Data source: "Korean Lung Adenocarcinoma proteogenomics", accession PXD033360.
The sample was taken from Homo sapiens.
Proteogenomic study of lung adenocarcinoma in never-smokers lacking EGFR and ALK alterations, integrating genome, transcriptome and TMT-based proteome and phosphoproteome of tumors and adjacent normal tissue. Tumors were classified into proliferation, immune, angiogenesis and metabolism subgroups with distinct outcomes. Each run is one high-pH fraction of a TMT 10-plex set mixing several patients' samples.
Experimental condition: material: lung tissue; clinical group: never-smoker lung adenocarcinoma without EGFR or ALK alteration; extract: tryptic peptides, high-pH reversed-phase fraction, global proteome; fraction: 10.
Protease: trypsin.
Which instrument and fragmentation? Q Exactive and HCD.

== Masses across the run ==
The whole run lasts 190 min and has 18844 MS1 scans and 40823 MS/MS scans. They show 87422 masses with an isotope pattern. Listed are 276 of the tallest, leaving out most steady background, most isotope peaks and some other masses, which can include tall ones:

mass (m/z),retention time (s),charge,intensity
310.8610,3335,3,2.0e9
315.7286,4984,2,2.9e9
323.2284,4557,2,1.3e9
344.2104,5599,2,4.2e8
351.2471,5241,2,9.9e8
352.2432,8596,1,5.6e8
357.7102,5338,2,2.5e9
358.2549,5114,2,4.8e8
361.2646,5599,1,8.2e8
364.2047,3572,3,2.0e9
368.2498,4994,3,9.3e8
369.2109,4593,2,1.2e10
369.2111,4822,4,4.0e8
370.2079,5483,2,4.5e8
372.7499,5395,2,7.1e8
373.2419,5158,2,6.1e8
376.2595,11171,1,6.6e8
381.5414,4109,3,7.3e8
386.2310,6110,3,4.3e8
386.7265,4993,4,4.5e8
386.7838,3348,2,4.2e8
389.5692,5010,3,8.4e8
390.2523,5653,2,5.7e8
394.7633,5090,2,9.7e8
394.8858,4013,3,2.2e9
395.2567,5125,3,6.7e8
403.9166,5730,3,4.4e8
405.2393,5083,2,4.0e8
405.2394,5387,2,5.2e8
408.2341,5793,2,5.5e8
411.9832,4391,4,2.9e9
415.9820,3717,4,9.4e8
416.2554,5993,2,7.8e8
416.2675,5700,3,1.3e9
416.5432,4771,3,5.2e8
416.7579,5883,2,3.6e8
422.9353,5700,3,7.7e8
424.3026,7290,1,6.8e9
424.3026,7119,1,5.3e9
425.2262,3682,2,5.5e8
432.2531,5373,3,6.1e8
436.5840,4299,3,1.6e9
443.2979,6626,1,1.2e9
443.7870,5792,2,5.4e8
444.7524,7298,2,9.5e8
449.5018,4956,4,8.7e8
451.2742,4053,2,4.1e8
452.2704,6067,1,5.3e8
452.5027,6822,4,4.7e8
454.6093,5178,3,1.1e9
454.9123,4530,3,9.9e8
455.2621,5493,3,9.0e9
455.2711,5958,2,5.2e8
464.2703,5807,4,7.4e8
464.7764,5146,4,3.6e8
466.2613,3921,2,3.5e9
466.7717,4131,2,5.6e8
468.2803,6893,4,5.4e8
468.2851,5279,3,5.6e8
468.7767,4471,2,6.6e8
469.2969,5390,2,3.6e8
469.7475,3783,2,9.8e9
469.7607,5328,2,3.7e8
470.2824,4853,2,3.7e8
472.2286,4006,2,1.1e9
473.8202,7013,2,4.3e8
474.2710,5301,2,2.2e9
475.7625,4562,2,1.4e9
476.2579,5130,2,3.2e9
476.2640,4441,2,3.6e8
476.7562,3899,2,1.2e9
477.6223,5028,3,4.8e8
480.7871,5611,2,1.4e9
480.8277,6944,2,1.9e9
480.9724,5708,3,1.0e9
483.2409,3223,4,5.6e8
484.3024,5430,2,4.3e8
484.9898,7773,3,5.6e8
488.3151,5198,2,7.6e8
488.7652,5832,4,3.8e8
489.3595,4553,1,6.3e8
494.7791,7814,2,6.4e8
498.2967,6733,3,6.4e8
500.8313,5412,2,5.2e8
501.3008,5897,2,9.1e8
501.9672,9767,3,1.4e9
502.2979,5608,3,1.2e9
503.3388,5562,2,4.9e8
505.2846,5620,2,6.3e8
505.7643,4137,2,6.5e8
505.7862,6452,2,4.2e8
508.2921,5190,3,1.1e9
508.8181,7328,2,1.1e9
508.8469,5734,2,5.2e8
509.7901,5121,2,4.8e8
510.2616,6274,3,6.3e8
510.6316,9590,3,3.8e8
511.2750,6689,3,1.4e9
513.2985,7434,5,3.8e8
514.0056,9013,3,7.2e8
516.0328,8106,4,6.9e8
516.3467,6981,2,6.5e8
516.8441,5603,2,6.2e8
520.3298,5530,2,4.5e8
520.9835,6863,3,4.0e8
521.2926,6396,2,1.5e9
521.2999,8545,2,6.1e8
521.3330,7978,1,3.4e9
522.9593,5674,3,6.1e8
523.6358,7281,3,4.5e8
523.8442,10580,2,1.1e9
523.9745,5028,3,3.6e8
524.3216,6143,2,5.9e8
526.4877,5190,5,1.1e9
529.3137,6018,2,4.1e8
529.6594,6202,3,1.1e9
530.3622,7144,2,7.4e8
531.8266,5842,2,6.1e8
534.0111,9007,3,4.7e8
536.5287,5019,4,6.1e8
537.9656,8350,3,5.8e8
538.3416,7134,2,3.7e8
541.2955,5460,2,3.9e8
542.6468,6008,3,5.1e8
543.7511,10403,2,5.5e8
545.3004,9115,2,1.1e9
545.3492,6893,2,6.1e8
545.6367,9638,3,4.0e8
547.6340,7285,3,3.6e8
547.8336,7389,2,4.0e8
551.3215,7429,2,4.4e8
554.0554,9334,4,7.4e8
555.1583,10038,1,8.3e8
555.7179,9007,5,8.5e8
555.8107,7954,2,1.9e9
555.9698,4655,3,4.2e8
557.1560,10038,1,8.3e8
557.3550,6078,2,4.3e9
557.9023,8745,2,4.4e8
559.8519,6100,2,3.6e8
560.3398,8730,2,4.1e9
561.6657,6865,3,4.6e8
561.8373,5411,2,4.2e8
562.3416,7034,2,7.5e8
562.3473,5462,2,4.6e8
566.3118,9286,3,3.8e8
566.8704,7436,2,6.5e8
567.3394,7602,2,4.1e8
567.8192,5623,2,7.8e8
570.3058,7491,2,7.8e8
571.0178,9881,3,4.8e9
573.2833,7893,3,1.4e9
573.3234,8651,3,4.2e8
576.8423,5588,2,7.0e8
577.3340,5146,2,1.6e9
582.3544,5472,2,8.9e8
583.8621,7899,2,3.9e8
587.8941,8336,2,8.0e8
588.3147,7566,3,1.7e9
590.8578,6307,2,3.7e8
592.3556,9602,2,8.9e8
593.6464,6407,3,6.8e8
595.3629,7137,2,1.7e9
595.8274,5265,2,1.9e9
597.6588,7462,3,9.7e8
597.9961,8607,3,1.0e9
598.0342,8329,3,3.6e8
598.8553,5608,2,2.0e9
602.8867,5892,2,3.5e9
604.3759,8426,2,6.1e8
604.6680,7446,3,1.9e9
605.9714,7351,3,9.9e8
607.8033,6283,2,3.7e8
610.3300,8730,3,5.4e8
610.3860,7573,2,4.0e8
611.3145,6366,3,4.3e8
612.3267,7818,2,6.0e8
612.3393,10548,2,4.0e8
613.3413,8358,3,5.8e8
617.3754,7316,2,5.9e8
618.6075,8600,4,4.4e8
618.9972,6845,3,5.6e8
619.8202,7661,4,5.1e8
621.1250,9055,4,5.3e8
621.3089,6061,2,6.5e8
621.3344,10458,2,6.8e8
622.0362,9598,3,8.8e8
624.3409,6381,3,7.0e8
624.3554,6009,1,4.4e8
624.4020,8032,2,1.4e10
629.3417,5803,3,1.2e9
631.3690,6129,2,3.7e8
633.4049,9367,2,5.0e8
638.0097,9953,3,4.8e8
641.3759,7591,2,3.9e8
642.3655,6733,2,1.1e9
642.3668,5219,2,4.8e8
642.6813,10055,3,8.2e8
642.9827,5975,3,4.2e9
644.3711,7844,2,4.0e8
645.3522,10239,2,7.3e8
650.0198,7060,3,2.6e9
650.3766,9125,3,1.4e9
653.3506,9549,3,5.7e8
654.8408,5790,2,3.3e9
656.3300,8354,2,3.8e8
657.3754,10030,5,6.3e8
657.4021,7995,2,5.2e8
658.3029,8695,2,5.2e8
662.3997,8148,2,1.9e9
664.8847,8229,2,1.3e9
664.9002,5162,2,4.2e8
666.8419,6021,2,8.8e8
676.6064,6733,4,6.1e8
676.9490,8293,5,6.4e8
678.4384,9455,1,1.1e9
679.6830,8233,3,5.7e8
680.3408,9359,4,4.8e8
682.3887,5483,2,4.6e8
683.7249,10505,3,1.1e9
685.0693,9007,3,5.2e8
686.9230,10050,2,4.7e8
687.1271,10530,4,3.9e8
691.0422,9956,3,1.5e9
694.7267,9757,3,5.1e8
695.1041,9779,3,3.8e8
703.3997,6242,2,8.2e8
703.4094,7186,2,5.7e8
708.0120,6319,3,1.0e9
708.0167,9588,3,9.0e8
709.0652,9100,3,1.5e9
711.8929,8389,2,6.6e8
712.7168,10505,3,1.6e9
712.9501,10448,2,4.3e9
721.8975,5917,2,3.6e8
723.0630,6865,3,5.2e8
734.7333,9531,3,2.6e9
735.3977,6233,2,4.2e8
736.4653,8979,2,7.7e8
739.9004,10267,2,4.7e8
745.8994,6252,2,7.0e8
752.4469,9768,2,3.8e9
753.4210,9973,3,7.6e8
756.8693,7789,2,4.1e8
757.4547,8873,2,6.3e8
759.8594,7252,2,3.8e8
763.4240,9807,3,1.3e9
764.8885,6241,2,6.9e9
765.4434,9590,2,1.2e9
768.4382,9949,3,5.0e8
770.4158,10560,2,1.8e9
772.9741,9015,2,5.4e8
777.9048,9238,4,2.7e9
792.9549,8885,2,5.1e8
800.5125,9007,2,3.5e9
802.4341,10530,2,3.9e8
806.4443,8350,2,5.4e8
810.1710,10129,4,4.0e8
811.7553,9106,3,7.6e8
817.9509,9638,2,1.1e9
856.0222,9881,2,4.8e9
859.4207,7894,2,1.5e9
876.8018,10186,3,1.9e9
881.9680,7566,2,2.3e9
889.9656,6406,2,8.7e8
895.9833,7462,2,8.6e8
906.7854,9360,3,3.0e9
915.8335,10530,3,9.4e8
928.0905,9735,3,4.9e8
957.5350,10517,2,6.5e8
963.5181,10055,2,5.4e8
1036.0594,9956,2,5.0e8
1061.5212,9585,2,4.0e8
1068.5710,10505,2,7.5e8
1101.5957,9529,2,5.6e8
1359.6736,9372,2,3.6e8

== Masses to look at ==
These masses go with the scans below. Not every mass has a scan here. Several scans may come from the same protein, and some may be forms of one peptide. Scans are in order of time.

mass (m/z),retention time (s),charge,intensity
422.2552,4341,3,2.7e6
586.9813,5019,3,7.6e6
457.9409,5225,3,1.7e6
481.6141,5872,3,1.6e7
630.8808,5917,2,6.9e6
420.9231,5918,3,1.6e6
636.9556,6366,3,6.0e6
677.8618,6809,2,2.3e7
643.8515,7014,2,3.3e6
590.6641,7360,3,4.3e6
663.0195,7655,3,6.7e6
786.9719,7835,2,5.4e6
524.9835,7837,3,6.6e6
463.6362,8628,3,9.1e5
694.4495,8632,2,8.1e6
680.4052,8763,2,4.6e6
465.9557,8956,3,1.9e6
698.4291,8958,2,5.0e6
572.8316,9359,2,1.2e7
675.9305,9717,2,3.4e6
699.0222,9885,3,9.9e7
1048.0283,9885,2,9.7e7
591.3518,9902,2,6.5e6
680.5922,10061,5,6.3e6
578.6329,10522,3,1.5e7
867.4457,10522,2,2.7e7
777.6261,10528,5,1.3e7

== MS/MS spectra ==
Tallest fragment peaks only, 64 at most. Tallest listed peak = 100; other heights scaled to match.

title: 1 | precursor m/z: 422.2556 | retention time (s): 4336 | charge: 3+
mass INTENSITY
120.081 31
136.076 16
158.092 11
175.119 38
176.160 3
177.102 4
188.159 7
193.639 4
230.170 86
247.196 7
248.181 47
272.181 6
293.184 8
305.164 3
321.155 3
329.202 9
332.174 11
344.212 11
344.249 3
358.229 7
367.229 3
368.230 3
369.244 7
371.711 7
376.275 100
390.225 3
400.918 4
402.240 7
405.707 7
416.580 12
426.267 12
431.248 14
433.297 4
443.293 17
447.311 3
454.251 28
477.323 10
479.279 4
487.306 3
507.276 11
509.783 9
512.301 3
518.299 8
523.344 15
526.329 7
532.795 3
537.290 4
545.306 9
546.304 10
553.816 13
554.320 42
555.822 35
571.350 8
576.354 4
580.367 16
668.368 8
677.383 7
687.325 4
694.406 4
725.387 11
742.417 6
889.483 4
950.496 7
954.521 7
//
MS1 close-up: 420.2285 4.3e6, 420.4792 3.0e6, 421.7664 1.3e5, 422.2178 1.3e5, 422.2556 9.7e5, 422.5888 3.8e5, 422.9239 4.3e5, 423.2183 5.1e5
Peptide: [+229.1629]-RGQNGFK[+229.1629]
ID confidence: very strong
Source protein: Bromodomain adjacent to zinc finger domain protein 1A (BAZ1A, Q9NRL2)
Fragment ions: 376.275: y1 | 523.344: y2 | 580.367: y3 | 694.406: y4 | 193.639: b1 2+ | 443.293: b2 | 571.350: b3 | 742.417: b5 | 371.711: b5 2+ | 889.483: b6 | 677.383: y4-NH3 | 426.267: b2-NH3 | 554.320: b3-NH3 | 668.368: b4-NH3 | 725.387: b5-NH3 | 416.580: precursor-NH3 3+ | 120.081: immonium F | 230.170: cleaved tag

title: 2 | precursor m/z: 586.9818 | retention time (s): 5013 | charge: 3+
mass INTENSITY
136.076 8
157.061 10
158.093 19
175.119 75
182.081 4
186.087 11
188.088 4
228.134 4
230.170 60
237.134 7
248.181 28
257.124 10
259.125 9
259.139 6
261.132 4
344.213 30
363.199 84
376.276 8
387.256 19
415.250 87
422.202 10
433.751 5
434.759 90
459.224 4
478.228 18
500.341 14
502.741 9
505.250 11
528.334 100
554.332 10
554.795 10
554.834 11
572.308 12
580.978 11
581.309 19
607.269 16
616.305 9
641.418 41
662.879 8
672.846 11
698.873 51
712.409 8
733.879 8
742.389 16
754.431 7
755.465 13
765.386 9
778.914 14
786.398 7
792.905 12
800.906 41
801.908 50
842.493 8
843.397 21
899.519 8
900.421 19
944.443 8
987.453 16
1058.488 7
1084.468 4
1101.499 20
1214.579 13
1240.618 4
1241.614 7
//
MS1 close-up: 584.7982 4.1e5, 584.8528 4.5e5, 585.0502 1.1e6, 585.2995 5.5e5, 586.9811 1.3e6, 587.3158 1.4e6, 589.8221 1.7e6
Peptide: [+229.1629]-NAIINSGPREDSTR
ID confidence: very strong
Source protein: Small ribosomal subunit protein uS7 (RPS5, P46782)
Fragment ions: 175.119: y1 | 363.199: y3 | 478.228: y4 | 607.269: y5 | 459.224: y8 2+ | 502.741: y9 2+ | 616.305: y11 2+ | 672.846: y12 2+ | 344.213: b1 | 415.250: b2 | 528.334: b3 | 641.418: b4 | 755.465: b5 | 842.493: b6 | 899.519: b7 | 698.873: b11 2+ | 742.389: b12 2+ | 792.905: b13 2+ | 158.093: y1-NH3 | 259.139: y2-NH3 | 843.397: y7-NH3 | 422.202: y7-NH3 2+ | 900.421: y8-NH3 | 987.453: y9-NH3 | 1101.499: y10-NH3 | 1214.579: y11-NH3 | 733.879: b12-NH3 2+ | 387.256: a2 | 500.341: a3 | 580.978: precursor-H2O 3+ | 581.309: precursor-NH3 3+ | 228.134: int IN | 230.170: cleaved tag

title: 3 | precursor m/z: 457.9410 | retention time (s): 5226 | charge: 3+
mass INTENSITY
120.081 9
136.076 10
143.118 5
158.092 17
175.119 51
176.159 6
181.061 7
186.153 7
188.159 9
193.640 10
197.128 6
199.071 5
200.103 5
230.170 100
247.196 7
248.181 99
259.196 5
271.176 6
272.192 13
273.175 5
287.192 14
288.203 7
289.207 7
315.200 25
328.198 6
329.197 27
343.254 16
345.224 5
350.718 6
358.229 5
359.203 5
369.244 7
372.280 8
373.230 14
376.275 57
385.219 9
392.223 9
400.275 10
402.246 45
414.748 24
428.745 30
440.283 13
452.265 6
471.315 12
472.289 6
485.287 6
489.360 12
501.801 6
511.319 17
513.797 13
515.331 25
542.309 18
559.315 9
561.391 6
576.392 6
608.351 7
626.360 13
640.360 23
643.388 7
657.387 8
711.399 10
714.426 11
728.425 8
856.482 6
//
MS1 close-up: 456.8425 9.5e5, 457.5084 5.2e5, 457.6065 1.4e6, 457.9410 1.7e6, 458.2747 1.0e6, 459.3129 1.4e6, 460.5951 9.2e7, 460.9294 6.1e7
Peptide: [+229.1629]-RAAEAQLGGLR via the M+1 peak
ID confidence: very strong
Source protein: Rootletin (CROCC, Q5TZA2)
Fragment ions: 175.119: y1 | 288.203: y2 | 345.224: y3 | 402.246: y4 | 515.331: y5 | 643.388: y6 | 714.426: y7 | 193.640: b1 2+ | 657.387: b4 | 329.197: b4 2+ | 728.425: b5 | 856.482: b6 | 428.745: b6 2+ | 485.287: b7 2+ | 513.797: b8 2+ | 542.309: b9 2+ | 158.092: y1-NH3 | 271.176: y2-NH3 | 328.198: y3-NH3 | 385.219: y4-NH3 | 626.360: y6-NH3 | 440.283: b2-NH3 | 511.319: b3-NH3 | 640.360: b4-NH3 | 711.399: b5-NH3 | 200.103: int AQ | 230.170: cleaved tag

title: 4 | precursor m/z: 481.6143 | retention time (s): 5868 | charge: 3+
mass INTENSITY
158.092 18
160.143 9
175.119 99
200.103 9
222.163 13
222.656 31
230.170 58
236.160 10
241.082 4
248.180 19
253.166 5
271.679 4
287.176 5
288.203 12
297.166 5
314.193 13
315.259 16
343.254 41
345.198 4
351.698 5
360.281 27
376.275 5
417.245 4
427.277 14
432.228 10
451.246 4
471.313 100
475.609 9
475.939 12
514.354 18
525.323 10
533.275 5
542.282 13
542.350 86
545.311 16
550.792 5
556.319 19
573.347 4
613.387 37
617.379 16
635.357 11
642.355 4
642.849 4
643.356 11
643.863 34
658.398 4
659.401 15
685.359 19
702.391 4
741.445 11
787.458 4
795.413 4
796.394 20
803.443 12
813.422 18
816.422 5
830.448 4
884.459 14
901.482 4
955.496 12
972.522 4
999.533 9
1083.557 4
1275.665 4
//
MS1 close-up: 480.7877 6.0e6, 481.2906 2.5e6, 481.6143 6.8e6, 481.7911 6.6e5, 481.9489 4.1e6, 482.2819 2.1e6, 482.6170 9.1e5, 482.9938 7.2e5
Peptide: [+229.1629]-LQAAQEELRR
ID confidence: very strong
Source protein: Rootletin (CROCC, Q5TZA2) (or a close relative)
Fragment ions: 175.119: y1 | 222.656: y3 2+ | 573.347: y4 | 287.176: y4 2+ | 702.391: y5 | 351.698: y5 2+ | 830.448: y6 | 901.482: y7 | 451.246: y7 2+ | 972.522: y8 | 550.792: y9 2+ | 343.254: b1 | 471.313: b2 | 542.350: b3 | 613.387: b4 | 741.445: b5 | 999.533: b7 | 158.092: y1-NH3 | 314.193: y2-NH3 | 427.277: y3-NH3 | 556.319: y4-NH3 | 685.359: y5-NH3 | 813.422: y6-NH3 | 884.459: y7-NH3 | 955.496: y8-NH3 | 1083.557: y9-NH3 | 542.282: y9-NH3 2+ | 525.323: b3-NH3 | 315.259: a1 | 514.354: a3 | 475.609: precursor-H2O 3+ | 475.939: precursor-NH3 3+ | 200.103: int QA | 230.170: cleaved tag

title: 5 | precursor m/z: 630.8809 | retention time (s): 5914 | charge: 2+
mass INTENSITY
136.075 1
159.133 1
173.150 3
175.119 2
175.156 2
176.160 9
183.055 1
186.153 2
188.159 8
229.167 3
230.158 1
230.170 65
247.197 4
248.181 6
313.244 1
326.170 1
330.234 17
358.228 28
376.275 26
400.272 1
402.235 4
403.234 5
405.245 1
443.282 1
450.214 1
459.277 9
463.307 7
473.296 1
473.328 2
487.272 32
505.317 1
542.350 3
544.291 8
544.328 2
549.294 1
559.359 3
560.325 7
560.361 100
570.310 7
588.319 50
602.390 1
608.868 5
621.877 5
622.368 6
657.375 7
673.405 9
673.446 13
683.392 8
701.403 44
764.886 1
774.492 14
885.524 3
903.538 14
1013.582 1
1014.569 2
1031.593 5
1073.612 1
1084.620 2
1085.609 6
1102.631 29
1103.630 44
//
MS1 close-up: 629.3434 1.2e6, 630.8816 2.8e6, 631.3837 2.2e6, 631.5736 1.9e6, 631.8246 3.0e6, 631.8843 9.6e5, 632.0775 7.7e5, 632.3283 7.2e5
Peptide: [+229.1629]-QETLPSK[+229.1629]
ID confidence: very strong
Source protein: Osteopontin (SPP1, P10451)
Fragment ions: 376.275: y1 | 463.307: y2 | 560.361: y3 | 673.446: y4 | 774.492: y5 | 903.538: y6 | 358.228: b1 | 487.272: b2 | 588.319: b3 | 701.403: b4 | 542.350: y3-H2O | 885.524: y6-H2O | 570.310: b3-H2O | 683.392: b4-H2O | 330.234: a1 | 459.277: a2 | 560.325: a3 | 673.405: a4 | 621.877: precursor-H2O 2+ | 622.368: precursor-NH3 2+ | 230.170: cleaved tag

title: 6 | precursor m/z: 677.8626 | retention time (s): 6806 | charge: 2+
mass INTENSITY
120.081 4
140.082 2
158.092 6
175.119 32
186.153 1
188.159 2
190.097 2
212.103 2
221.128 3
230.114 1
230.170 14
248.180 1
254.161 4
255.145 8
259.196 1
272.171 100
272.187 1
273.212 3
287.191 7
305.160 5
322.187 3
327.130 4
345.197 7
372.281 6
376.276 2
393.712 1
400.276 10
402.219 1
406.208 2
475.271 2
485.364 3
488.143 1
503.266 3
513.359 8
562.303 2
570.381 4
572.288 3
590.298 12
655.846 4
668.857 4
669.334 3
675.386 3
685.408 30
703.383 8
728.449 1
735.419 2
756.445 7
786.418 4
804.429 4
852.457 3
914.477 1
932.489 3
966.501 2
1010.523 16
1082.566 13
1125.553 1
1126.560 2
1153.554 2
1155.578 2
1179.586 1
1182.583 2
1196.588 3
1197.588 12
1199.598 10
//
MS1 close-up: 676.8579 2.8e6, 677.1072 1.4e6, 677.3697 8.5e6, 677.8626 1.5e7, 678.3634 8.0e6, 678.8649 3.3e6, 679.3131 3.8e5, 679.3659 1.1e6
Peptide: [+229.1629]-DGTSLTQTFR
ID confidence: very strong
Source protein: UBX domain-containing protein 1 (UBXN1, Q04323)
Fragment ions: 175.119: y1 | 322.187: y2 | 852.457: y7 | 1010.523: y9 | 345.197: b1 | 402.219: b2 | 503.266: b3 | 590.298: b4 | 703.383: b5 | 804.429: b6 | 932.489: b7 | 158.092: y1-NH3 | 305.160: y2-NH3 | 406.208: y3-NH3 | 572.288: b4-H2O | 786.418: b6-H2O | 914.477: b7-H2O | 475.271: a3 | 562.303: a4 | 675.386: a5 | 668.857: precursor-H2O 2+ | 120.081: immonium F | 230.170: cleaved tag

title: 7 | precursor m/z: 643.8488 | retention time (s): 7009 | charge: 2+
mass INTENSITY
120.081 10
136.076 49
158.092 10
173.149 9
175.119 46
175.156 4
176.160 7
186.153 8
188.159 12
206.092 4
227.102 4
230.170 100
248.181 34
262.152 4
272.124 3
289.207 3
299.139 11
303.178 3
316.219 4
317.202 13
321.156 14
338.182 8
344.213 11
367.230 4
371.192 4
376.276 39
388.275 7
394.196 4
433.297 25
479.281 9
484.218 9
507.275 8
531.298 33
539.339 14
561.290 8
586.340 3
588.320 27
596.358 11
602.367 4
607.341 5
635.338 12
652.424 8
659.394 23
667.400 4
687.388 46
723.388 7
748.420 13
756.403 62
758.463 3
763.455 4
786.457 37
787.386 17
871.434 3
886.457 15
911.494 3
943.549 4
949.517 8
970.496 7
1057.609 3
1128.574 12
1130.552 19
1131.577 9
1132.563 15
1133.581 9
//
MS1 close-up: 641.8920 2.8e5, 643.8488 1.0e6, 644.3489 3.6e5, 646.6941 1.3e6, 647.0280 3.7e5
Peptide: [+229.1629]-SVDGVVYYR
ID confidence: very strong
Source protein: Stomatin (STOM, P27105)
Fragment ions: 175.119: y1 | 338.182: y2 | 756.403: y6 | 871.434: y7 | 970.496: y8 | 317.202: b1 | 531.298: b3 | 588.320: b4 | 687.388: b5 | 786.457: b6 | 949.517: b7 | 158.092: y1-NH3 | 321.156: y2-NH3 | 484.218: y3-NH3 | 289.207: a1 | 388.275: a2 | 659.394: a5 | 758.463: a6 | 635.338: precursor-NH3 2+ | 272.124: int VDG | 371.192: int VDGV | 136.076: immonium Y | 230.170: cleaved tag

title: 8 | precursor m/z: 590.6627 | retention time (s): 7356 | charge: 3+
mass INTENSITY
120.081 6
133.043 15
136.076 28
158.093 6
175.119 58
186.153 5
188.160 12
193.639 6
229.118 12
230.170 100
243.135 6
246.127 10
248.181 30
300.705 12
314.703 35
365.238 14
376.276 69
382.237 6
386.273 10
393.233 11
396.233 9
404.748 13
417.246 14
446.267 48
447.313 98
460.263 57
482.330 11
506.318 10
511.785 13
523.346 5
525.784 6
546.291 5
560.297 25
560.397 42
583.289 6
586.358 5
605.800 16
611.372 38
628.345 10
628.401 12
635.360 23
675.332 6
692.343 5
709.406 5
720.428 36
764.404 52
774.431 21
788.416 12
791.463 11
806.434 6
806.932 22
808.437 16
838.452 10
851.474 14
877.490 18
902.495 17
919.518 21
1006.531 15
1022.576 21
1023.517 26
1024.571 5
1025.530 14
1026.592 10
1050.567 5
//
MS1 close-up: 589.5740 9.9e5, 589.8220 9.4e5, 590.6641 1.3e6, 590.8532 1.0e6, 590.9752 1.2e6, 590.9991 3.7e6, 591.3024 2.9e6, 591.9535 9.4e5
Peptide: [+229.1629]-RLEYQMC[+57.0215]LAK[+229.1629]
ID confidence: very strong
Source protein: E3 ubiquitin-protein ligase LRSAM1 (LRSAM1, Q6UWE0)
Fragment ions: 376.276: y1 | 447.313: y2 | 560.397: y3 | 720.428: y4 | 851.474: y5 | 386.273: b1 | 193.639: b1 2+ | 628.401: b3 | 314.703: b3 2+ | 791.463: b4 | 396.233: b4 2+ | 919.518: b5 | 460.263: b5 2+ | 1050.567: b6 | 525.784: b6 2+ | 605.800: b7 2+ | 482.330: b2-NH3 | 611.372: b3-NH3 | 774.431: b4-NH3 | 902.495: b5-NH3 | 243.135: int LE | 133.043: immonium C(cam) | 136.076: immonium Y | 230.170: cleaved tag

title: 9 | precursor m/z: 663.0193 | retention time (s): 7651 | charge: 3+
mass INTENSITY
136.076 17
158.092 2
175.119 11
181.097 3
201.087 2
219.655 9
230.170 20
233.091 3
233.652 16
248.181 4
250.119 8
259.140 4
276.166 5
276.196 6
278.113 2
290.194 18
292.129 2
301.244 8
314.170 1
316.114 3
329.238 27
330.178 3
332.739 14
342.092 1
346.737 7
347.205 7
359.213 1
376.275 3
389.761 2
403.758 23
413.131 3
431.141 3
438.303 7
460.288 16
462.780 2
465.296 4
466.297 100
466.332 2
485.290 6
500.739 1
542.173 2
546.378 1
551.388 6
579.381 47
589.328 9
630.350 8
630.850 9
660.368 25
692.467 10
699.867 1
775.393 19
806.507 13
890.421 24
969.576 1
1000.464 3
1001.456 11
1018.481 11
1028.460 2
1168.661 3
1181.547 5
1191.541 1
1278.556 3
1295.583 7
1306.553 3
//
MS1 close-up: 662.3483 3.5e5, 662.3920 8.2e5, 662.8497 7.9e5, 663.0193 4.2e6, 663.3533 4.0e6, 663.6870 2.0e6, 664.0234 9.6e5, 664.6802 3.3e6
Peptide: [+229.1629]-VHLINYQDDAELATR
ID confidence: very strong
Source protein: Junction plakoglobin (JUP, P14923)
Fragment ions: 175.119: y1 | 276.166: y2 | 347.205: y3 | 460.288: y4 | 589.328: y5 | 660.368: y6 | 775.393: y7 | 890.421: y8 | 1018.481: y9 | 1181.547: y10 | 1295.583: y11 | 329.238: b1 | 466.297: b2 | 233.652: b2 2+ | 579.381: b3 | 290.194: b3 2+ | 692.467: b4 | 346.737: b4 2+ | 806.507: b5 | 403.758: b5 2+ | 969.576: b6 | 485.290: b6 2+ | 699.867: b10 2+ | 158.092: y1-NH3 | 259.140: y2-NH3 | 330.178: y3-NH3 | 1000.464: y9-H2O | 1001.456: y9-NH3 | 500.739: y9-H2O 2+ | 1278.556: y11-NH3 | 301.244: a1 | 438.303: a2 | 551.388: a3 | 201.087: int AE | 250.119: int NY-CO | 278.113: int NY | 292.129: int YQ | 314.170: int AEL | 316.114: int DAE | 431.141: int DDAE | 136.076: immonium Y | 230.170: cleaved tag

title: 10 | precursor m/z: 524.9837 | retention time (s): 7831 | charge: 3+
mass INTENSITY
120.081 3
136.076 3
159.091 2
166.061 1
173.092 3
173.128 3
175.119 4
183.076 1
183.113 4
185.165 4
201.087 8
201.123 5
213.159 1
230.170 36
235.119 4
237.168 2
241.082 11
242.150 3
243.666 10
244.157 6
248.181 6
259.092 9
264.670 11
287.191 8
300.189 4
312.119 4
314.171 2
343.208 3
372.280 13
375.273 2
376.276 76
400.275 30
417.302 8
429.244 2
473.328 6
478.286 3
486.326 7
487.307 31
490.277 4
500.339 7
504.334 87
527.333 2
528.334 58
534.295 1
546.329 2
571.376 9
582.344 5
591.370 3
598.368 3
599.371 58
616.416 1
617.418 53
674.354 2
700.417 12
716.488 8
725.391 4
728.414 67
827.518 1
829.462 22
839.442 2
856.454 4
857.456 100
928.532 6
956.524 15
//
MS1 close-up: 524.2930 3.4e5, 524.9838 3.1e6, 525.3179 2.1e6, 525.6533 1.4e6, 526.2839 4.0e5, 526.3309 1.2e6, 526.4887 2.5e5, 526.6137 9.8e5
Peptide: [+229.1629]-GIQAEEVLQK[+229.1629]
ID confidence: very strong
Source protein: Guanylate-binding protein 5 (GBP5, Q96PP8)
Fragment ions: 376.276: y1 | 504.334: y2 | 617.418: y3 | 716.488: y4 | 287.191: b1 | 400.275: b2 | 528.334: b3 | 599.371: b4 | 728.414: b5 | 857.456: b6 | 956.524: b7 | 486.326: y2-H2O | 487.307: y2-NH3 | 244.157: y2-NH3 2+ | 827.518: y5-H2O | 582.344: b4-NH3 | 839.442: b6-H2O | 372.280: a2 | 500.339: a3 | 571.376: a4 | 700.417: a5 | 829.462: a6 | 928.532: a7 | 173.092: int AE-CO | 183.076: int AE-H2O | 185.165: int VL-CO | 201.087: int AE | 213.159: int VL | 241.082: int EE-H2O | 242.150: int IQ | 259.092: int EE | 230.170: cleaved tag

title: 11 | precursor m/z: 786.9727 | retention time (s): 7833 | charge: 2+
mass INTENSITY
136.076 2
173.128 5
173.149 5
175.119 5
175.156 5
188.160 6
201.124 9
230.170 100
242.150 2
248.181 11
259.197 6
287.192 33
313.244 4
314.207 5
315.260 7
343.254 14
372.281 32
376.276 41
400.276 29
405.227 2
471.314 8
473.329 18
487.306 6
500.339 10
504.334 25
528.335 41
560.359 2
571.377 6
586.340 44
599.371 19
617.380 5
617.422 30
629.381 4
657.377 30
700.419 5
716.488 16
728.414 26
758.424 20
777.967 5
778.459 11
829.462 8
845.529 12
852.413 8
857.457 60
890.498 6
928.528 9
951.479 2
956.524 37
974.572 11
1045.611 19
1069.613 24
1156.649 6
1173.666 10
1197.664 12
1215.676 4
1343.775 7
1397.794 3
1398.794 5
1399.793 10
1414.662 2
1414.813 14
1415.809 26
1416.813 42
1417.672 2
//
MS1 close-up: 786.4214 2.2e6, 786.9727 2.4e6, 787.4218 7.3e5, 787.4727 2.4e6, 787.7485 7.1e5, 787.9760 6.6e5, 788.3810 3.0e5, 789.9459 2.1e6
The same neutral mass as scan 10, in a different charge state and at about the same time. Recurring here: that scan's b4, b5, b6, b7, y1, y2, y3 and y4.
Peptide: [+229.1629]-GIQAEEVLQK[+229.1629]
ID confidence: very strong
Source protein: Guanylate-binding protein 5 (GBP5, Q96PP8)
Fragment ions: 376.276: y1 | 504.334: y2 | 617.422: y3 | 716.488: y4 | 845.529: y5 | 974.572: y6 | 1045.611: y7 | 1173.666: y8 | 287.192: b1 | 400.276: b2 | 528.335: b3 | 599.371: b4 | 728.414: b5 | 857.457: b6 | 956.524: b7 | 1069.613: b8 | 1197.664: b9 | 487.306: y2-NH3 | 1156.649: y8-NH3 | 259.197: a1 | 372.281: a2 | 500.339: a3 | 571.377: a4 | 700.419: a5 | 829.462: a6 | 928.528: a7 | 777.967: precursor-H2O 2+ | 778.459: precursor-NH3 2+ | 242.150: int IQ | 230.170: cleaved tag

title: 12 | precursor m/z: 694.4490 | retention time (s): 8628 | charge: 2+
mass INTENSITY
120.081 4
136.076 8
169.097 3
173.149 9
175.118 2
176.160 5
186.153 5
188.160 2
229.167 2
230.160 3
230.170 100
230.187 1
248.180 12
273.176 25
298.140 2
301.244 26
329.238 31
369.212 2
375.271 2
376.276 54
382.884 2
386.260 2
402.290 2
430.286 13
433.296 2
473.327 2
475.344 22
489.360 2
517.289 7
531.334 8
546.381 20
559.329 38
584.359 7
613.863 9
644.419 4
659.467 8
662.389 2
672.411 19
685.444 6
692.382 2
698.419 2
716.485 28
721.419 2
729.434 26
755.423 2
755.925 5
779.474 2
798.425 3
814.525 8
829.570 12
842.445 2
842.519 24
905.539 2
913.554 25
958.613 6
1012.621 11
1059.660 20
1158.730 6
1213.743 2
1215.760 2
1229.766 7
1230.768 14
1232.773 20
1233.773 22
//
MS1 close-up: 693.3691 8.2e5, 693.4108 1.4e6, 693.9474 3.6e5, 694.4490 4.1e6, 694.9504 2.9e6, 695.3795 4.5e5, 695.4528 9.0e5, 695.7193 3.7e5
Peptide: [+229.1629]-VTELGLAVK[+229.1629]
ID confidence: very strong
Source protein: Rootletin (CROCC, Q5TZA2)
Fragment ions: 376.276: y1 | 475.344: y2 | 546.381: y3 | 659.467: y4 | 716.485: y5 | 829.570: y6 | 958.613: y7 | 1059.660: y8 | 329.238: b1 | 430.286: b2 | 559.329: b3 | 672.411: b4 | 729.434: b5 | 842.519: b6 | 913.554: b7 | 1012.621: b8 | 301.244: a1 | 402.290: a2 | 531.334: a3 | 644.419: a4 | 814.525: a6 | 685.444: precursor-H2O 2+ | 230.170: cleaved tag

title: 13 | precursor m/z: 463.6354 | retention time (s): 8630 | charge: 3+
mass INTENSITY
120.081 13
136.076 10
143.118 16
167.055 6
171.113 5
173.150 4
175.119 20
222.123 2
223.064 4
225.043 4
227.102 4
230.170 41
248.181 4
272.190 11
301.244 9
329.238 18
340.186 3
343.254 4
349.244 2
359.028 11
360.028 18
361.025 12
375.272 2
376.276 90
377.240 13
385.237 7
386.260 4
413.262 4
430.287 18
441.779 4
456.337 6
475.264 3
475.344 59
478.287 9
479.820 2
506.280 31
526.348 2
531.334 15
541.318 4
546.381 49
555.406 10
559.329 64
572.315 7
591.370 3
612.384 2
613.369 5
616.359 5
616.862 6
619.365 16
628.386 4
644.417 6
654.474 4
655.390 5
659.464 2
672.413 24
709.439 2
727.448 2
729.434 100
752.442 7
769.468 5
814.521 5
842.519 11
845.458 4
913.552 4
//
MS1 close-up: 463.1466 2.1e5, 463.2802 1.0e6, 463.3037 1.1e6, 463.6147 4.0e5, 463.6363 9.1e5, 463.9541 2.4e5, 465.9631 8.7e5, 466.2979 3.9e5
Peptide: [+229.1629]-VTELGLAVK[+229.1629] via the M+1 peak
ID confidence: very strong
Source protein: Rootletin (CROCC, Q5TZA2)
Fragment ions: 376.276: y1 | 475.344: y2 | 546.381: y3 | 659.464: y4 | 329.238: b1 | 430.287: b2 | 559.329: b3 | 672.413: b4 | 729.434: b5 | 842.519: b6 | 913.552: b7 | 541.318: b3-H2O | 301.244: a1 | 531.334: a3 | 644.417: a4 | 814.521: a6 | 143.118: int LG-CO | 171.113: int LG | 230.170: cleaved tag

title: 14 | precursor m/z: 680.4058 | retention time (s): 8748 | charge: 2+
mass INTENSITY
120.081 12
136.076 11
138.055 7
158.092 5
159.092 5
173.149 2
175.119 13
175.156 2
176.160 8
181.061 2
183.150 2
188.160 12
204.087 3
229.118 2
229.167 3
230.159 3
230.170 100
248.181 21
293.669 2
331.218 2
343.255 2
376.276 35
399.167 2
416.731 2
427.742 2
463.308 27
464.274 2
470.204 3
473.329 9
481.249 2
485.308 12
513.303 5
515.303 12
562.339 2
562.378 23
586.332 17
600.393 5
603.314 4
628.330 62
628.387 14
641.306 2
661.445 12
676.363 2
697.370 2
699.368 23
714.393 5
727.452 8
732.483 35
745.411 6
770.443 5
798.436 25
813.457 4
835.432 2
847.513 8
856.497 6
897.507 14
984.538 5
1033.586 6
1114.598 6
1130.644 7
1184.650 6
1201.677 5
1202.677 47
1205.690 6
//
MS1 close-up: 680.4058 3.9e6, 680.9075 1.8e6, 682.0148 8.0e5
Peptide: [+229.1629]-PWDAVVSK[+229.1629]
ID confidence: very strong
Source protein: Sodium-dependent phosphate transport protein 2B (SLC34A2, O95436)
Fragment ions: 376.276: y1 | 463.308: y2 | 562.378: y3 | 661.445: y4 | 732.483: y5 | 847.513: y6 | 1033.586: y7 | 513.303: b2 | 628.330: b3 | 699.368: b4 | 798.436: b5 | 897.507: b6 | 984.538: b7 | 485.308: a2 | 770.443: a5 | 159.092: immonium W | 230.170: cleaved tag

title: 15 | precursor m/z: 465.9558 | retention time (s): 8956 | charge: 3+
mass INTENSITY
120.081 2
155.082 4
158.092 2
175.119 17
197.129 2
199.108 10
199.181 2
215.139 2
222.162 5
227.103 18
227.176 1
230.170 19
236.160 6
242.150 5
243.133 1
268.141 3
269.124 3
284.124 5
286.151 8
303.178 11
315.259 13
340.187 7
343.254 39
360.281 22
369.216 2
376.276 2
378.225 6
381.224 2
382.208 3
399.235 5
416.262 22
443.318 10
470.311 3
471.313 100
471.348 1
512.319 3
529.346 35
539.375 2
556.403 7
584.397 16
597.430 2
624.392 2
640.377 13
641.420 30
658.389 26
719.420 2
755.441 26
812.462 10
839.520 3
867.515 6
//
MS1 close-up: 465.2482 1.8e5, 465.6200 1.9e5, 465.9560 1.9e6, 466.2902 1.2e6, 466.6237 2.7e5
Peptide: [+229.1629]-LQLGPEILQR
ID confidence: very strong
Source protein: Alpha-methylacyl-CoA racemase (AMACR, Q9UHK6)
Fragment ions: 175.119: y1 | 303.178: y2 | 416.262: y3 | 529.346: y4 | 658.389: y5 | 755.441: y6 | 378.225: y6 2+ | 812.462: y7 | 343.254: b1 | 471.313: b2 | 584.397: b3 | 641.420: b4 | 867.515: b6 | 158.092: y1-NH3 | 286.151: y2-NH3 | 399.235: y3-NH3 | 512.319: y4-NH3 | 640.377: y5-H2O | 369.216: y6-H2O 2+ | 624.392: b4-NH3 | 315.259: a1 | 443.318: a2 | 556.403: a3 | 839.520: a6 | 155.082: int GP | 199.108: int PE-CO | 199.181: int IL-CO | 215.139: int EI-CO | 227.103: int PE | 227.176: int IL | 242.150: int QL | 243.133: int EI | 284.124: int GPE | 340.187: int PEI | 230.170: cleaved tag

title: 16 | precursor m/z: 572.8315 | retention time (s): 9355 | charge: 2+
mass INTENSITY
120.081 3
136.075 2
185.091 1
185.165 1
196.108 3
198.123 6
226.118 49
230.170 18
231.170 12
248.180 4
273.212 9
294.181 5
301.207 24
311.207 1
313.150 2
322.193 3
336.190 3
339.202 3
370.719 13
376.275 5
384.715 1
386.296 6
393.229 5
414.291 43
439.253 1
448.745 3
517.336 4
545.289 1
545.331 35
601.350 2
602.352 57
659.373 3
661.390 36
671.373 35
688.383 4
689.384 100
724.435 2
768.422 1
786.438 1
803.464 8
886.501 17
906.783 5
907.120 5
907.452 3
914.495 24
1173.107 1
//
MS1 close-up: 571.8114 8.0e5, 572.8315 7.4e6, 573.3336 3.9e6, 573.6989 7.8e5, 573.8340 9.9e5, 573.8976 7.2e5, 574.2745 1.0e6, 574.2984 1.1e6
Peptide: [+229.1629]-ALMGSPQLV
ID confidence: very strong
Source protein: Junction plakoglobin (JUP, P14923)
Fragment ions: 231.170: y2 | 301.207: b1 | 414.291: b2 | 545.331: b3 | 602.352: b4 | 689.384: b5 | 786.438: b6 | 914.495: b7 | 439.253: y4-NH3 | 671.373: b5-H2O | 768.422: b6-H2O | 273.212: a1 | 386.296: a2 | 517.336: a3 | 661.390: a5 | 886.501: a7 | 185.091: int SP | 198.123: int PQ-CO | 226.118: int PQ | 313.150: int SPQ | 339.202: int PQL | 230.170: cleaved tag

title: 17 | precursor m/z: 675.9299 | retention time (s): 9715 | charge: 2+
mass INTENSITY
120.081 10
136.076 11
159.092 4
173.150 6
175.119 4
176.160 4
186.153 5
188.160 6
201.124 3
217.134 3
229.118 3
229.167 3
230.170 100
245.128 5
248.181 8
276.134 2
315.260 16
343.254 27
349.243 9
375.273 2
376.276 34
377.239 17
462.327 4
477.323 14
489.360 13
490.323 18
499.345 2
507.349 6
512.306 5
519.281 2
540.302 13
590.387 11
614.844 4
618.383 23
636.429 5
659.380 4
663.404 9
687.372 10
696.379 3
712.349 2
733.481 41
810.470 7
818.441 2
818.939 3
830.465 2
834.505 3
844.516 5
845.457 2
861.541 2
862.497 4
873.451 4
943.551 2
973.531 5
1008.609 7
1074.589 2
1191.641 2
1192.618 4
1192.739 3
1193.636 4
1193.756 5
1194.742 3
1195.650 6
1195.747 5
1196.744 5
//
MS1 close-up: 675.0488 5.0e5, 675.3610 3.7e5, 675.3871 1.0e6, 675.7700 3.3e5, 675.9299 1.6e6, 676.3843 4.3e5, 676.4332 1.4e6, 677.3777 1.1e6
Peptide: [+229.1629]-IFQPFLK[+229.1629]
ID confidence: strong
Could also be: [+229.1629]-LFQPFLK[+229.1629] (very weak)
The sequence fits with Ile and with Leu.
Source protein: Midasin (MDN1, Q9NU22) (or a close relative)
Fragment ions under the best match: 376.276: y1 | 489.360: y2 | 636.429: y3 | 733.481: y4 | 861.541: y5 | 1008.609: y6 | 343.254: b1 | 490.323: b2 | 618.383: b3 | 862.497: b5 | 844.516: y5-NH3 | 315.260: a1 | 462.327: a2 | 590.387: a3 | 834.505: a5 | 120.081: immonium F | 230.170: cleaved tag

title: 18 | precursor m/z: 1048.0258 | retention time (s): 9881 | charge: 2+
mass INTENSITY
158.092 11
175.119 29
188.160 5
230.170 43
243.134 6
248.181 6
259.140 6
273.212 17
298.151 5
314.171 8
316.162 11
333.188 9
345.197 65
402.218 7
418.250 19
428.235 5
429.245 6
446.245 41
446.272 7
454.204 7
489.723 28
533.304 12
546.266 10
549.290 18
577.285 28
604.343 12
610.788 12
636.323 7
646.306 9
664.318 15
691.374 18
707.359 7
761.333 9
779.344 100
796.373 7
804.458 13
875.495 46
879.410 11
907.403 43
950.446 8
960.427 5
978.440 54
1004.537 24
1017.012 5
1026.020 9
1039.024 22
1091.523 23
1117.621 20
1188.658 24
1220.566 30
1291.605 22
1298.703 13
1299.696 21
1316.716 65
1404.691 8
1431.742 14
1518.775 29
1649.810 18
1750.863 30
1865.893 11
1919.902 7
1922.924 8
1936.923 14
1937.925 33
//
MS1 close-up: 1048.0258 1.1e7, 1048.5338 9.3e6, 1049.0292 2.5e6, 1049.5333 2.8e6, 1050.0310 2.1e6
Peptide: [+229.1629]-DTMSDQALEALSASLGTR
ID confidence: very strong
Source protein: Calpastatin (CAST, P20810)
Fragment ions: 175.119: y1 | 333.188: y3 | 446.272: y4 | 533.304: y5 | 604.343: y6 | 691.374: y7 | 804.458: y8 | 875.495: y9 | 1004.537: y10 | 1117.621: y11 | 1188.658: y12 | 1316.716: y13 | 1431.742: y14 | 1518.775: y15 | 1750.863: y17 | 345.197: b1 | 446.245: b2 | 577.285: b3 | 664.318: b4 | 779.344: b5 | 907.403: b6 | 978.440: b7 | 1091.523: b8 | 1220.566: b9 | 1291.605: b10 | 1404.691: b11 | 158.092: y1-NH3 | 259.140: y2-NH3 | 316.162: y3-NH3 | 429.245: y4-NH3 | 1298.703: y13-H2O | 1299.696: y13-NH3 | 428.235: b2-H2O | 646.306: b4-H2O | 761.333: b5-H2O | 960.427: b7-H2O | 418.250: a2 | 549.290: a3 | 636.323: a4 | 879.410: a6 | 950.446: a7 | 1039.024: precursor-H2O 2+ | 243.134: int LE | 314.171: int ALE | 230.170: cleaved tag

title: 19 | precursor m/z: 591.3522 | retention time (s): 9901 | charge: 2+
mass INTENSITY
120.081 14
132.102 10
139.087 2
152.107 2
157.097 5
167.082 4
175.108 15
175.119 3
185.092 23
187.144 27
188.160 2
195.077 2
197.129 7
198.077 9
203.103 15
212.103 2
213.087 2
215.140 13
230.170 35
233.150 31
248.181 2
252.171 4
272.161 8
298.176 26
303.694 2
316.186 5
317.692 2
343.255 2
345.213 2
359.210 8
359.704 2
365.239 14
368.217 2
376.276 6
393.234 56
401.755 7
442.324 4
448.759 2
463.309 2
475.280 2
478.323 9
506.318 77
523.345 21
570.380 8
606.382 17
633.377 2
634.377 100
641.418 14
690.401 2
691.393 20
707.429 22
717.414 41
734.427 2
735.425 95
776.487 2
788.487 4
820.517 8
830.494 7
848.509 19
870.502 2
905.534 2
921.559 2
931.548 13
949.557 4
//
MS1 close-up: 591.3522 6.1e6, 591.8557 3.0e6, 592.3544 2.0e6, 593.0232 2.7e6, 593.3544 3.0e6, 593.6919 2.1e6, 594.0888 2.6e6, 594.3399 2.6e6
Peptide: [+229.1629]-YLQTLTTI
ID confidence: very strong
Source protein: Stomatin (STOM, P27105)
Fragment ions: 132.102: y1 | 233.150: y2 | 393.234: b1 | 506.318: b2 | 634.377: b3 | 735.425: b4 | 848.509: b5 | 949.557: b6 | 215.140: y2-H2O | 316.186: y3-H2O | 717.414: b4-H2O | 830.494: b5-H2O | 931.548: b6-H2O | 365.239: a1 | 478.323: a2 | 606.382: a3 | 707.429: a4 | 820.517: a5 | 921.559: a6 | 175.108: int TT-CO | 185.092: int TT-H2O | 203.103: int TT | 230.170: cleaved tag

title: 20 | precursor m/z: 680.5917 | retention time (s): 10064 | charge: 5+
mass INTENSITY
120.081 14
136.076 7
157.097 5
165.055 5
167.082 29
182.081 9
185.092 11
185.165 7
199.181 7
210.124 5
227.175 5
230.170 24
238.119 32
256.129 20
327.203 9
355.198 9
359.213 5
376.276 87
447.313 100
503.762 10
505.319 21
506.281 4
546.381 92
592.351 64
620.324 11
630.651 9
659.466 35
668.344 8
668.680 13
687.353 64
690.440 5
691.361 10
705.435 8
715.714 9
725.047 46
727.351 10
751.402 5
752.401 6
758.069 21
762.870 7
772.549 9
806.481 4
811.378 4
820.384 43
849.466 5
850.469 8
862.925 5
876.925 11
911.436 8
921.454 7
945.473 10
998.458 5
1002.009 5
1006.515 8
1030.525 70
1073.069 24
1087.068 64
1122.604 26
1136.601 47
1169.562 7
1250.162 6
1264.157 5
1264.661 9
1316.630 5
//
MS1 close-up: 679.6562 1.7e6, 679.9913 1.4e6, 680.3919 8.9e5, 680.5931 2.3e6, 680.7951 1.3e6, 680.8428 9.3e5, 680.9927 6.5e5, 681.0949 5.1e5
Peptide: [+229.1629]-RAFSEADMERPLQELGLVPSAVLIVAK[+229.1629] via the M+1 peak
ID confidence: strong
Source protein: UBX domain-containing protein 1 (UBXN1, Q04323)
Fragment ions: 376.276: y1 | 447.313: y2 | 546.381: y3 | 659.466: y4 | 772.549: y5 | 1006.515: b7 | 503.762: b7 2+ | 945.473: b14 2+ | 630.651: b14 3+ | 1002.009: b15 2+ | 668.344: b15 3+ | 1030.525: b16 2+ | 687.353: b16 3+ | 1087.068: b17 2+ | 725.047: b17 3+ | 1136.601: b18 2+ | 758.069: b18 3+ | 1264.157: b21 2+ | 157.097: int PS-CO | 167.082: int PS-H2O | 185.092: int PS | 199.181: int LI-CO | 227.175: int LI | 238.119: int PSA-H2O | 256.129: int PSA | 355.198: int VPSA | 120.081: immonium F | 230.170: cleaved tag | 668.680: b15 3+ M+1 | 1264.661: b21 2+ M+1

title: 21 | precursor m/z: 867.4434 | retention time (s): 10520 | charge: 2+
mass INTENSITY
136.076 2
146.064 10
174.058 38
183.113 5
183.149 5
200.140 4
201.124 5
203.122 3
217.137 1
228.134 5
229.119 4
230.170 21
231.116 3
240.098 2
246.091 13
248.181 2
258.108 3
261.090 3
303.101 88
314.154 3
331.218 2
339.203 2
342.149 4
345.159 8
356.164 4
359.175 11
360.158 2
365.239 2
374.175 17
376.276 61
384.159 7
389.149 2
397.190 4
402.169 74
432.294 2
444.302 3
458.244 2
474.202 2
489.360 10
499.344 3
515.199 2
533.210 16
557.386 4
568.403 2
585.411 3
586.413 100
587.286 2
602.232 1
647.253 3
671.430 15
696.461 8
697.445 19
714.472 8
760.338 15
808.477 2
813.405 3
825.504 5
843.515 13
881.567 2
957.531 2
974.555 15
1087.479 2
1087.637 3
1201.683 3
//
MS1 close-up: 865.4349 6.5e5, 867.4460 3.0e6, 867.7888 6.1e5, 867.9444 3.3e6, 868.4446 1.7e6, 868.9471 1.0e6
Peptide: [+42.0106]-MEVMNLMEQPIK[+229.1629]
ID confidence: very strong
Source protein: Junction plakoglobin (JUP, P14923)
Fragment ions: 376.276: y1 | 489.360: y2 | 586.413: y3 | 714.472: y4 | 843.515: y5 | 974.555: y6 | 1087.637: y7 | 1201.683: y8 | 174.058: b1 | 303.101: b2 | 402.169: b3 | 533.210: b4 | 647.253: b5 | 760.338: b6 | 568.403: y3-H2O | 696.461: y4-H2O | 697.445: y4-NH3 | 825.504: y5-H2O | 957.531: y6-NH3 | 384.159: b3-H2O | 515.199: b4-H2O | 146.064: a1 | 374.175: a3 | 200.140: int NL-CO | 201.124: int EV-CO | 203.122: int VM-CO | 228.134: int NL | 229.119: int EV | 231.116: int VM | 240.098: int EQ-H2O | 246.091: int MN | 258.108: int EQ | 261.090: int ME | 339.203: int QPI | 342.149: int EVM-H2O | 345.159: int VMN | 359.175: int MNL | 360.158: int EVM | 389.149: int MEQ | 458.244: int VMNL | 474.202: int EVMN | 230.170: cleaved tag

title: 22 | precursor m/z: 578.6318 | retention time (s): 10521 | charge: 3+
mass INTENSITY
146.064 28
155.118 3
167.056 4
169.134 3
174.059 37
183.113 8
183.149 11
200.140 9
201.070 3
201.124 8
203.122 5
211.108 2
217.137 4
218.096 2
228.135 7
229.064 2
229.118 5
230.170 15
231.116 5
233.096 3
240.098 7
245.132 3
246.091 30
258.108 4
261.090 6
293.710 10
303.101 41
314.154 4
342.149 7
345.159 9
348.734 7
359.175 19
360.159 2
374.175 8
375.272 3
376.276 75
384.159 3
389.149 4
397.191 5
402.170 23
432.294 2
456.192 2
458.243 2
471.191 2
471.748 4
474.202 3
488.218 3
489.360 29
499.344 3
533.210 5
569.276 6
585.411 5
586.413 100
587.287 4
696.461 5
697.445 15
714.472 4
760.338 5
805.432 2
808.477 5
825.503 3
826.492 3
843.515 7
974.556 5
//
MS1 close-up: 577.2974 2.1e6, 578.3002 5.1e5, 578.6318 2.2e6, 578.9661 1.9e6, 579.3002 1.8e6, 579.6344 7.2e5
Same neutral mass as scan 21, in a different charge state and at about the same time. Shared peaks include scan 21's b4, b6, y1, y2, y3, y4, y5 and y6.
Peptide: [+42.0106]-MEVMNLMEQPIK[+229.1629]
ID confidence: very strong
Source protein: Junction plakoglobin (JUP, P14923)
Fragment ions: 376.276: y1 | 489.360: y2 | 586.413: y3 | 293.710: y3 2+ | 714.472: y4 | 843.515: y5 | 974.556: y6 | 174.059: b1 | 303.101: b2 | 402.170: b3 | 533.210: b4 | 760.338: b6 | 696.461: y4-H2O | 697.445: y4-NH3 | 825.503: y5-H2O | 826.492: y5-NH3 | 384.159: b3-H2O | 146.064: a1 | 374.175: a3 | 200.140: int NL-CO | 201.124: int EV-CO | 203.122: int VM-CO | 211.108: int EV-H2O | 217.137: int LM-CO | 218.096: int MN-CO | 228.135: int NL | 229.118: int EV | 231.116: int VM | 233.096: int ME-CO | 240.098: int EQ-H2O | 245.132: int LM | 246.091: int MN | 258.108: int EQ | 261.090: int ME | 342.149: int EVM-H2O | 345.159: int VMN | 359.175: int MNL | 360.159: int EVM | 389.149: int MEQ | 458.243: int VMNL | 474.202: int EVMN | 488.218: int NLME | 230.170: cleaved tag

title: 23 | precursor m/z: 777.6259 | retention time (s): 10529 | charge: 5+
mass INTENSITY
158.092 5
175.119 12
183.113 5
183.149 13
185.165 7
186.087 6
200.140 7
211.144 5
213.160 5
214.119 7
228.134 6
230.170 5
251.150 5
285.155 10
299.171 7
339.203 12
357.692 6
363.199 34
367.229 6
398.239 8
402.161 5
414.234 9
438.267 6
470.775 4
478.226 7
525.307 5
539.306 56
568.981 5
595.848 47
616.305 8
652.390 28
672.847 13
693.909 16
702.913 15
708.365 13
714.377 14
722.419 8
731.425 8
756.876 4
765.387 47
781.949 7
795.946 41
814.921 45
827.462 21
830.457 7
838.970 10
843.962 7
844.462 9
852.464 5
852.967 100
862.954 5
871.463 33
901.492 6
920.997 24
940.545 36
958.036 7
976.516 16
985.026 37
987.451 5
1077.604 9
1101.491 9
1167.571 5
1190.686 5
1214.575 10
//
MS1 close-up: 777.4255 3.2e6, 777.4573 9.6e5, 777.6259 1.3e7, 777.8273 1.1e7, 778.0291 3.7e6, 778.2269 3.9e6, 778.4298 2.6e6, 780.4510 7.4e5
Peptide: [+229.1629]-HAFEIIHLLTGENPLQVLVNAIINSGPREDSTR via the M+1 peak
ID confidence: very strong
Source protein: Small ribosomal subunit protein uS7 (RPS5, P46782)
Fragment ions: 175.119: y1 | 363.199: y3 | 478.226: y4 | 616.305: y11 2+ | 672.847: y12 2+ | 708.365: y13 2+ | 765.387: y14 2+ | 814.921: y15 2+ | 871.463: y16 2+ | 920.997: y17 2+ | 985.026: y18 2+ | 367.229: b1 | 438.267: b2 | 714.377: b4 | 357.692: b4 2+ | 827.462: b5 | 414.234: b5 2+ | 940.545: b6 | 470.775: b6 2+ | 1077.604: b7 | 539.306: b7 2+ | 1190.686: b8 | 595.848: b8 2+ | 652.390: b9 2+ | 702.913: b10 2+ | 731.425: b11 2+ | 795.946: b12 2+ | 852.967: b13 2+ | 568.981: b13 3+ | 901.492: b14 2+ | 958.036: b15 2+ | 158.092: y1-NH3 | 987.451: y9-NH3 | 1101.491: y10-NH3 | 1214.575: y11-NH3 | 756.876: y14-NH3 2+ | 862.954: y16-NH3 2+ | 976.516: y18-NH3 2+ | 693.909: b10-H2O 2+ | 722.419: b11-H2O 2+ | 843.962: b13-H2O 2+ | 844.462: b13-NH3 2+ | 183.149: int PL-CO | 185.165: int VL-CO | 186.087: int NA | 200.140: int QV-CO | 211.144: int PL | 213.160: int VL | 214.119: int VN | 228.134: int QV | 251.150: int IH | 285.155: int VNA | 299.171: int NAI | 339.203: int PLQ | 398.239: int LVNA | 402.161: int TGEN | 230.170: cleaved tag

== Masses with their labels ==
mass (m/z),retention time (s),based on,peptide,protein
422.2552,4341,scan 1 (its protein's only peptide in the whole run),[+229.1629]-RGQNGFK[+229.1629],BAZ1A (rests on one peptide)
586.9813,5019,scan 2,[+229.1629]-NAIINSGPREDSTR,RPS5
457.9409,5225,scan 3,[+229.1629]-RAAEAQLGGLR via the M+1 peak,CROCC
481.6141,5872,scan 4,[+229.1629]-LQAAQEELRR,CROCC (or a close relative)
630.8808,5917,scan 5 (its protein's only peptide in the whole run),[+229.1629]-QETLPSK[+229.1629],SPP1 (rests on one peptide)
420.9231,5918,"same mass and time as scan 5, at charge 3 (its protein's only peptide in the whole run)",[+229.1629]-QETLPSK[+229.1629],SPP1 (rests on one peptide)
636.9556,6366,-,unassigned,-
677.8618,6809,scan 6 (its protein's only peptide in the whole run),[+229.1629]-DGTSLTQTFR,UBXN1 (rests on one peptide)
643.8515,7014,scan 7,[+229.1629]-SVDGVVYYR,STOM
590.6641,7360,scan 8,[+229.1629]-RLEYQMC[+57.0215]LAK[+229.1629],LRSAM1
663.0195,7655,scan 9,[+229.1629]-VHLINYQDDAELATR,JUP
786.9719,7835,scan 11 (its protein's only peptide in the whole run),[+229.1629]-GIQAEEVLQK[+229.1629],GBP5 (rests on one peptide)
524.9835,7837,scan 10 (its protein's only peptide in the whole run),[+229.1629]-GIQAEEVLQK[+229.1629],GBP5 (rests on one peptide)
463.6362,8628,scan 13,[+229.1629]-VTELGLAVK[+229.1629] via the M+1 peak,CROCC
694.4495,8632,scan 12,[+229.1629]-VTELGLAVK[+229.1629],CROCC
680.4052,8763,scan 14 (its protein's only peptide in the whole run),[+229.1629]-PWDAVVSK[+229.1629],SLC34A2 (rests on one peptide)
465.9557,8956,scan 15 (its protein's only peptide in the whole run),[+229.1629]-LQLGPEILQR,AMACR (rests on one peptide)
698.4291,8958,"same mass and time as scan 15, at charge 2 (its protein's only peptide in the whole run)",[+229.1629]-LQLGPEILQR,AMACR (rests on one peptide)
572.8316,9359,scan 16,[+229.1629]-ALMGSPQLV,JUP
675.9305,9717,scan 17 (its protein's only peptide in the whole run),[+229.1629]-IFQPFLK[+229.1629],MDN1 (or a close relative) (rests on one peptide)
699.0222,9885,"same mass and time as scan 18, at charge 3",[+229.1629]-DTMSDQALEALSASLGTR,CAST
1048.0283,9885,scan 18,[+229.1629]-DTMSDQALEALSASLGTR,CAST
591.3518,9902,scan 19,[+229.1629]-YLQTLTTI,STOM
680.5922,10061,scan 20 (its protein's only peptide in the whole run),[+229.1629]-RAFSEADMERPLQELGLVPSAVLIVAK[+229.1629] via the M+1 peak,UBXN1 (rests on one peptide)
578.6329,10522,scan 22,[+42.0106]-MEVMNLMEQPIK[+229.1629],JUP
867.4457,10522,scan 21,[+42.0106]-MEVMNLMEQPIK[+229.1629],JUP
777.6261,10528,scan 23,[+229.1629]-HAFEIIHLLTGENPLQVLVNAIINSGPREDSTR via the M+1 peak,RPS5

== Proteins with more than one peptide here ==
- Scans 2 and 23: 2 peptides of Small ribosomal subunit protein uS7 (RPS5, P46782). These scans cover residues 95-127 of its 204 residues.
- Scans 3, 4, 12 and 13: 3 peptides of Rootletin (CROCC, Q5TZA2). These scans cover residues 399-407, 629-638 and 1427-1437 of its 2017 residues. 1 of the peptides could also come from a close relative.
- Scans 6 and 20: 2 peptides of UBX domain-containing protein 1 (UBXN1, Q04323). These scans cover residues 222-231 and 267-293 of its 297 residues.
- Scans 7 and 19: 2 peptides of Stomatin (STOM, P27105). These scans cover residues 117-125 and 252-259 of its 288 residues.
- Scans 9, 16, 21 and 22: 3 peptides of Junction plakoglobin (JUP, P14923). These scans cover residues 1-12, 128-142 and 178-186 of its 745 residues.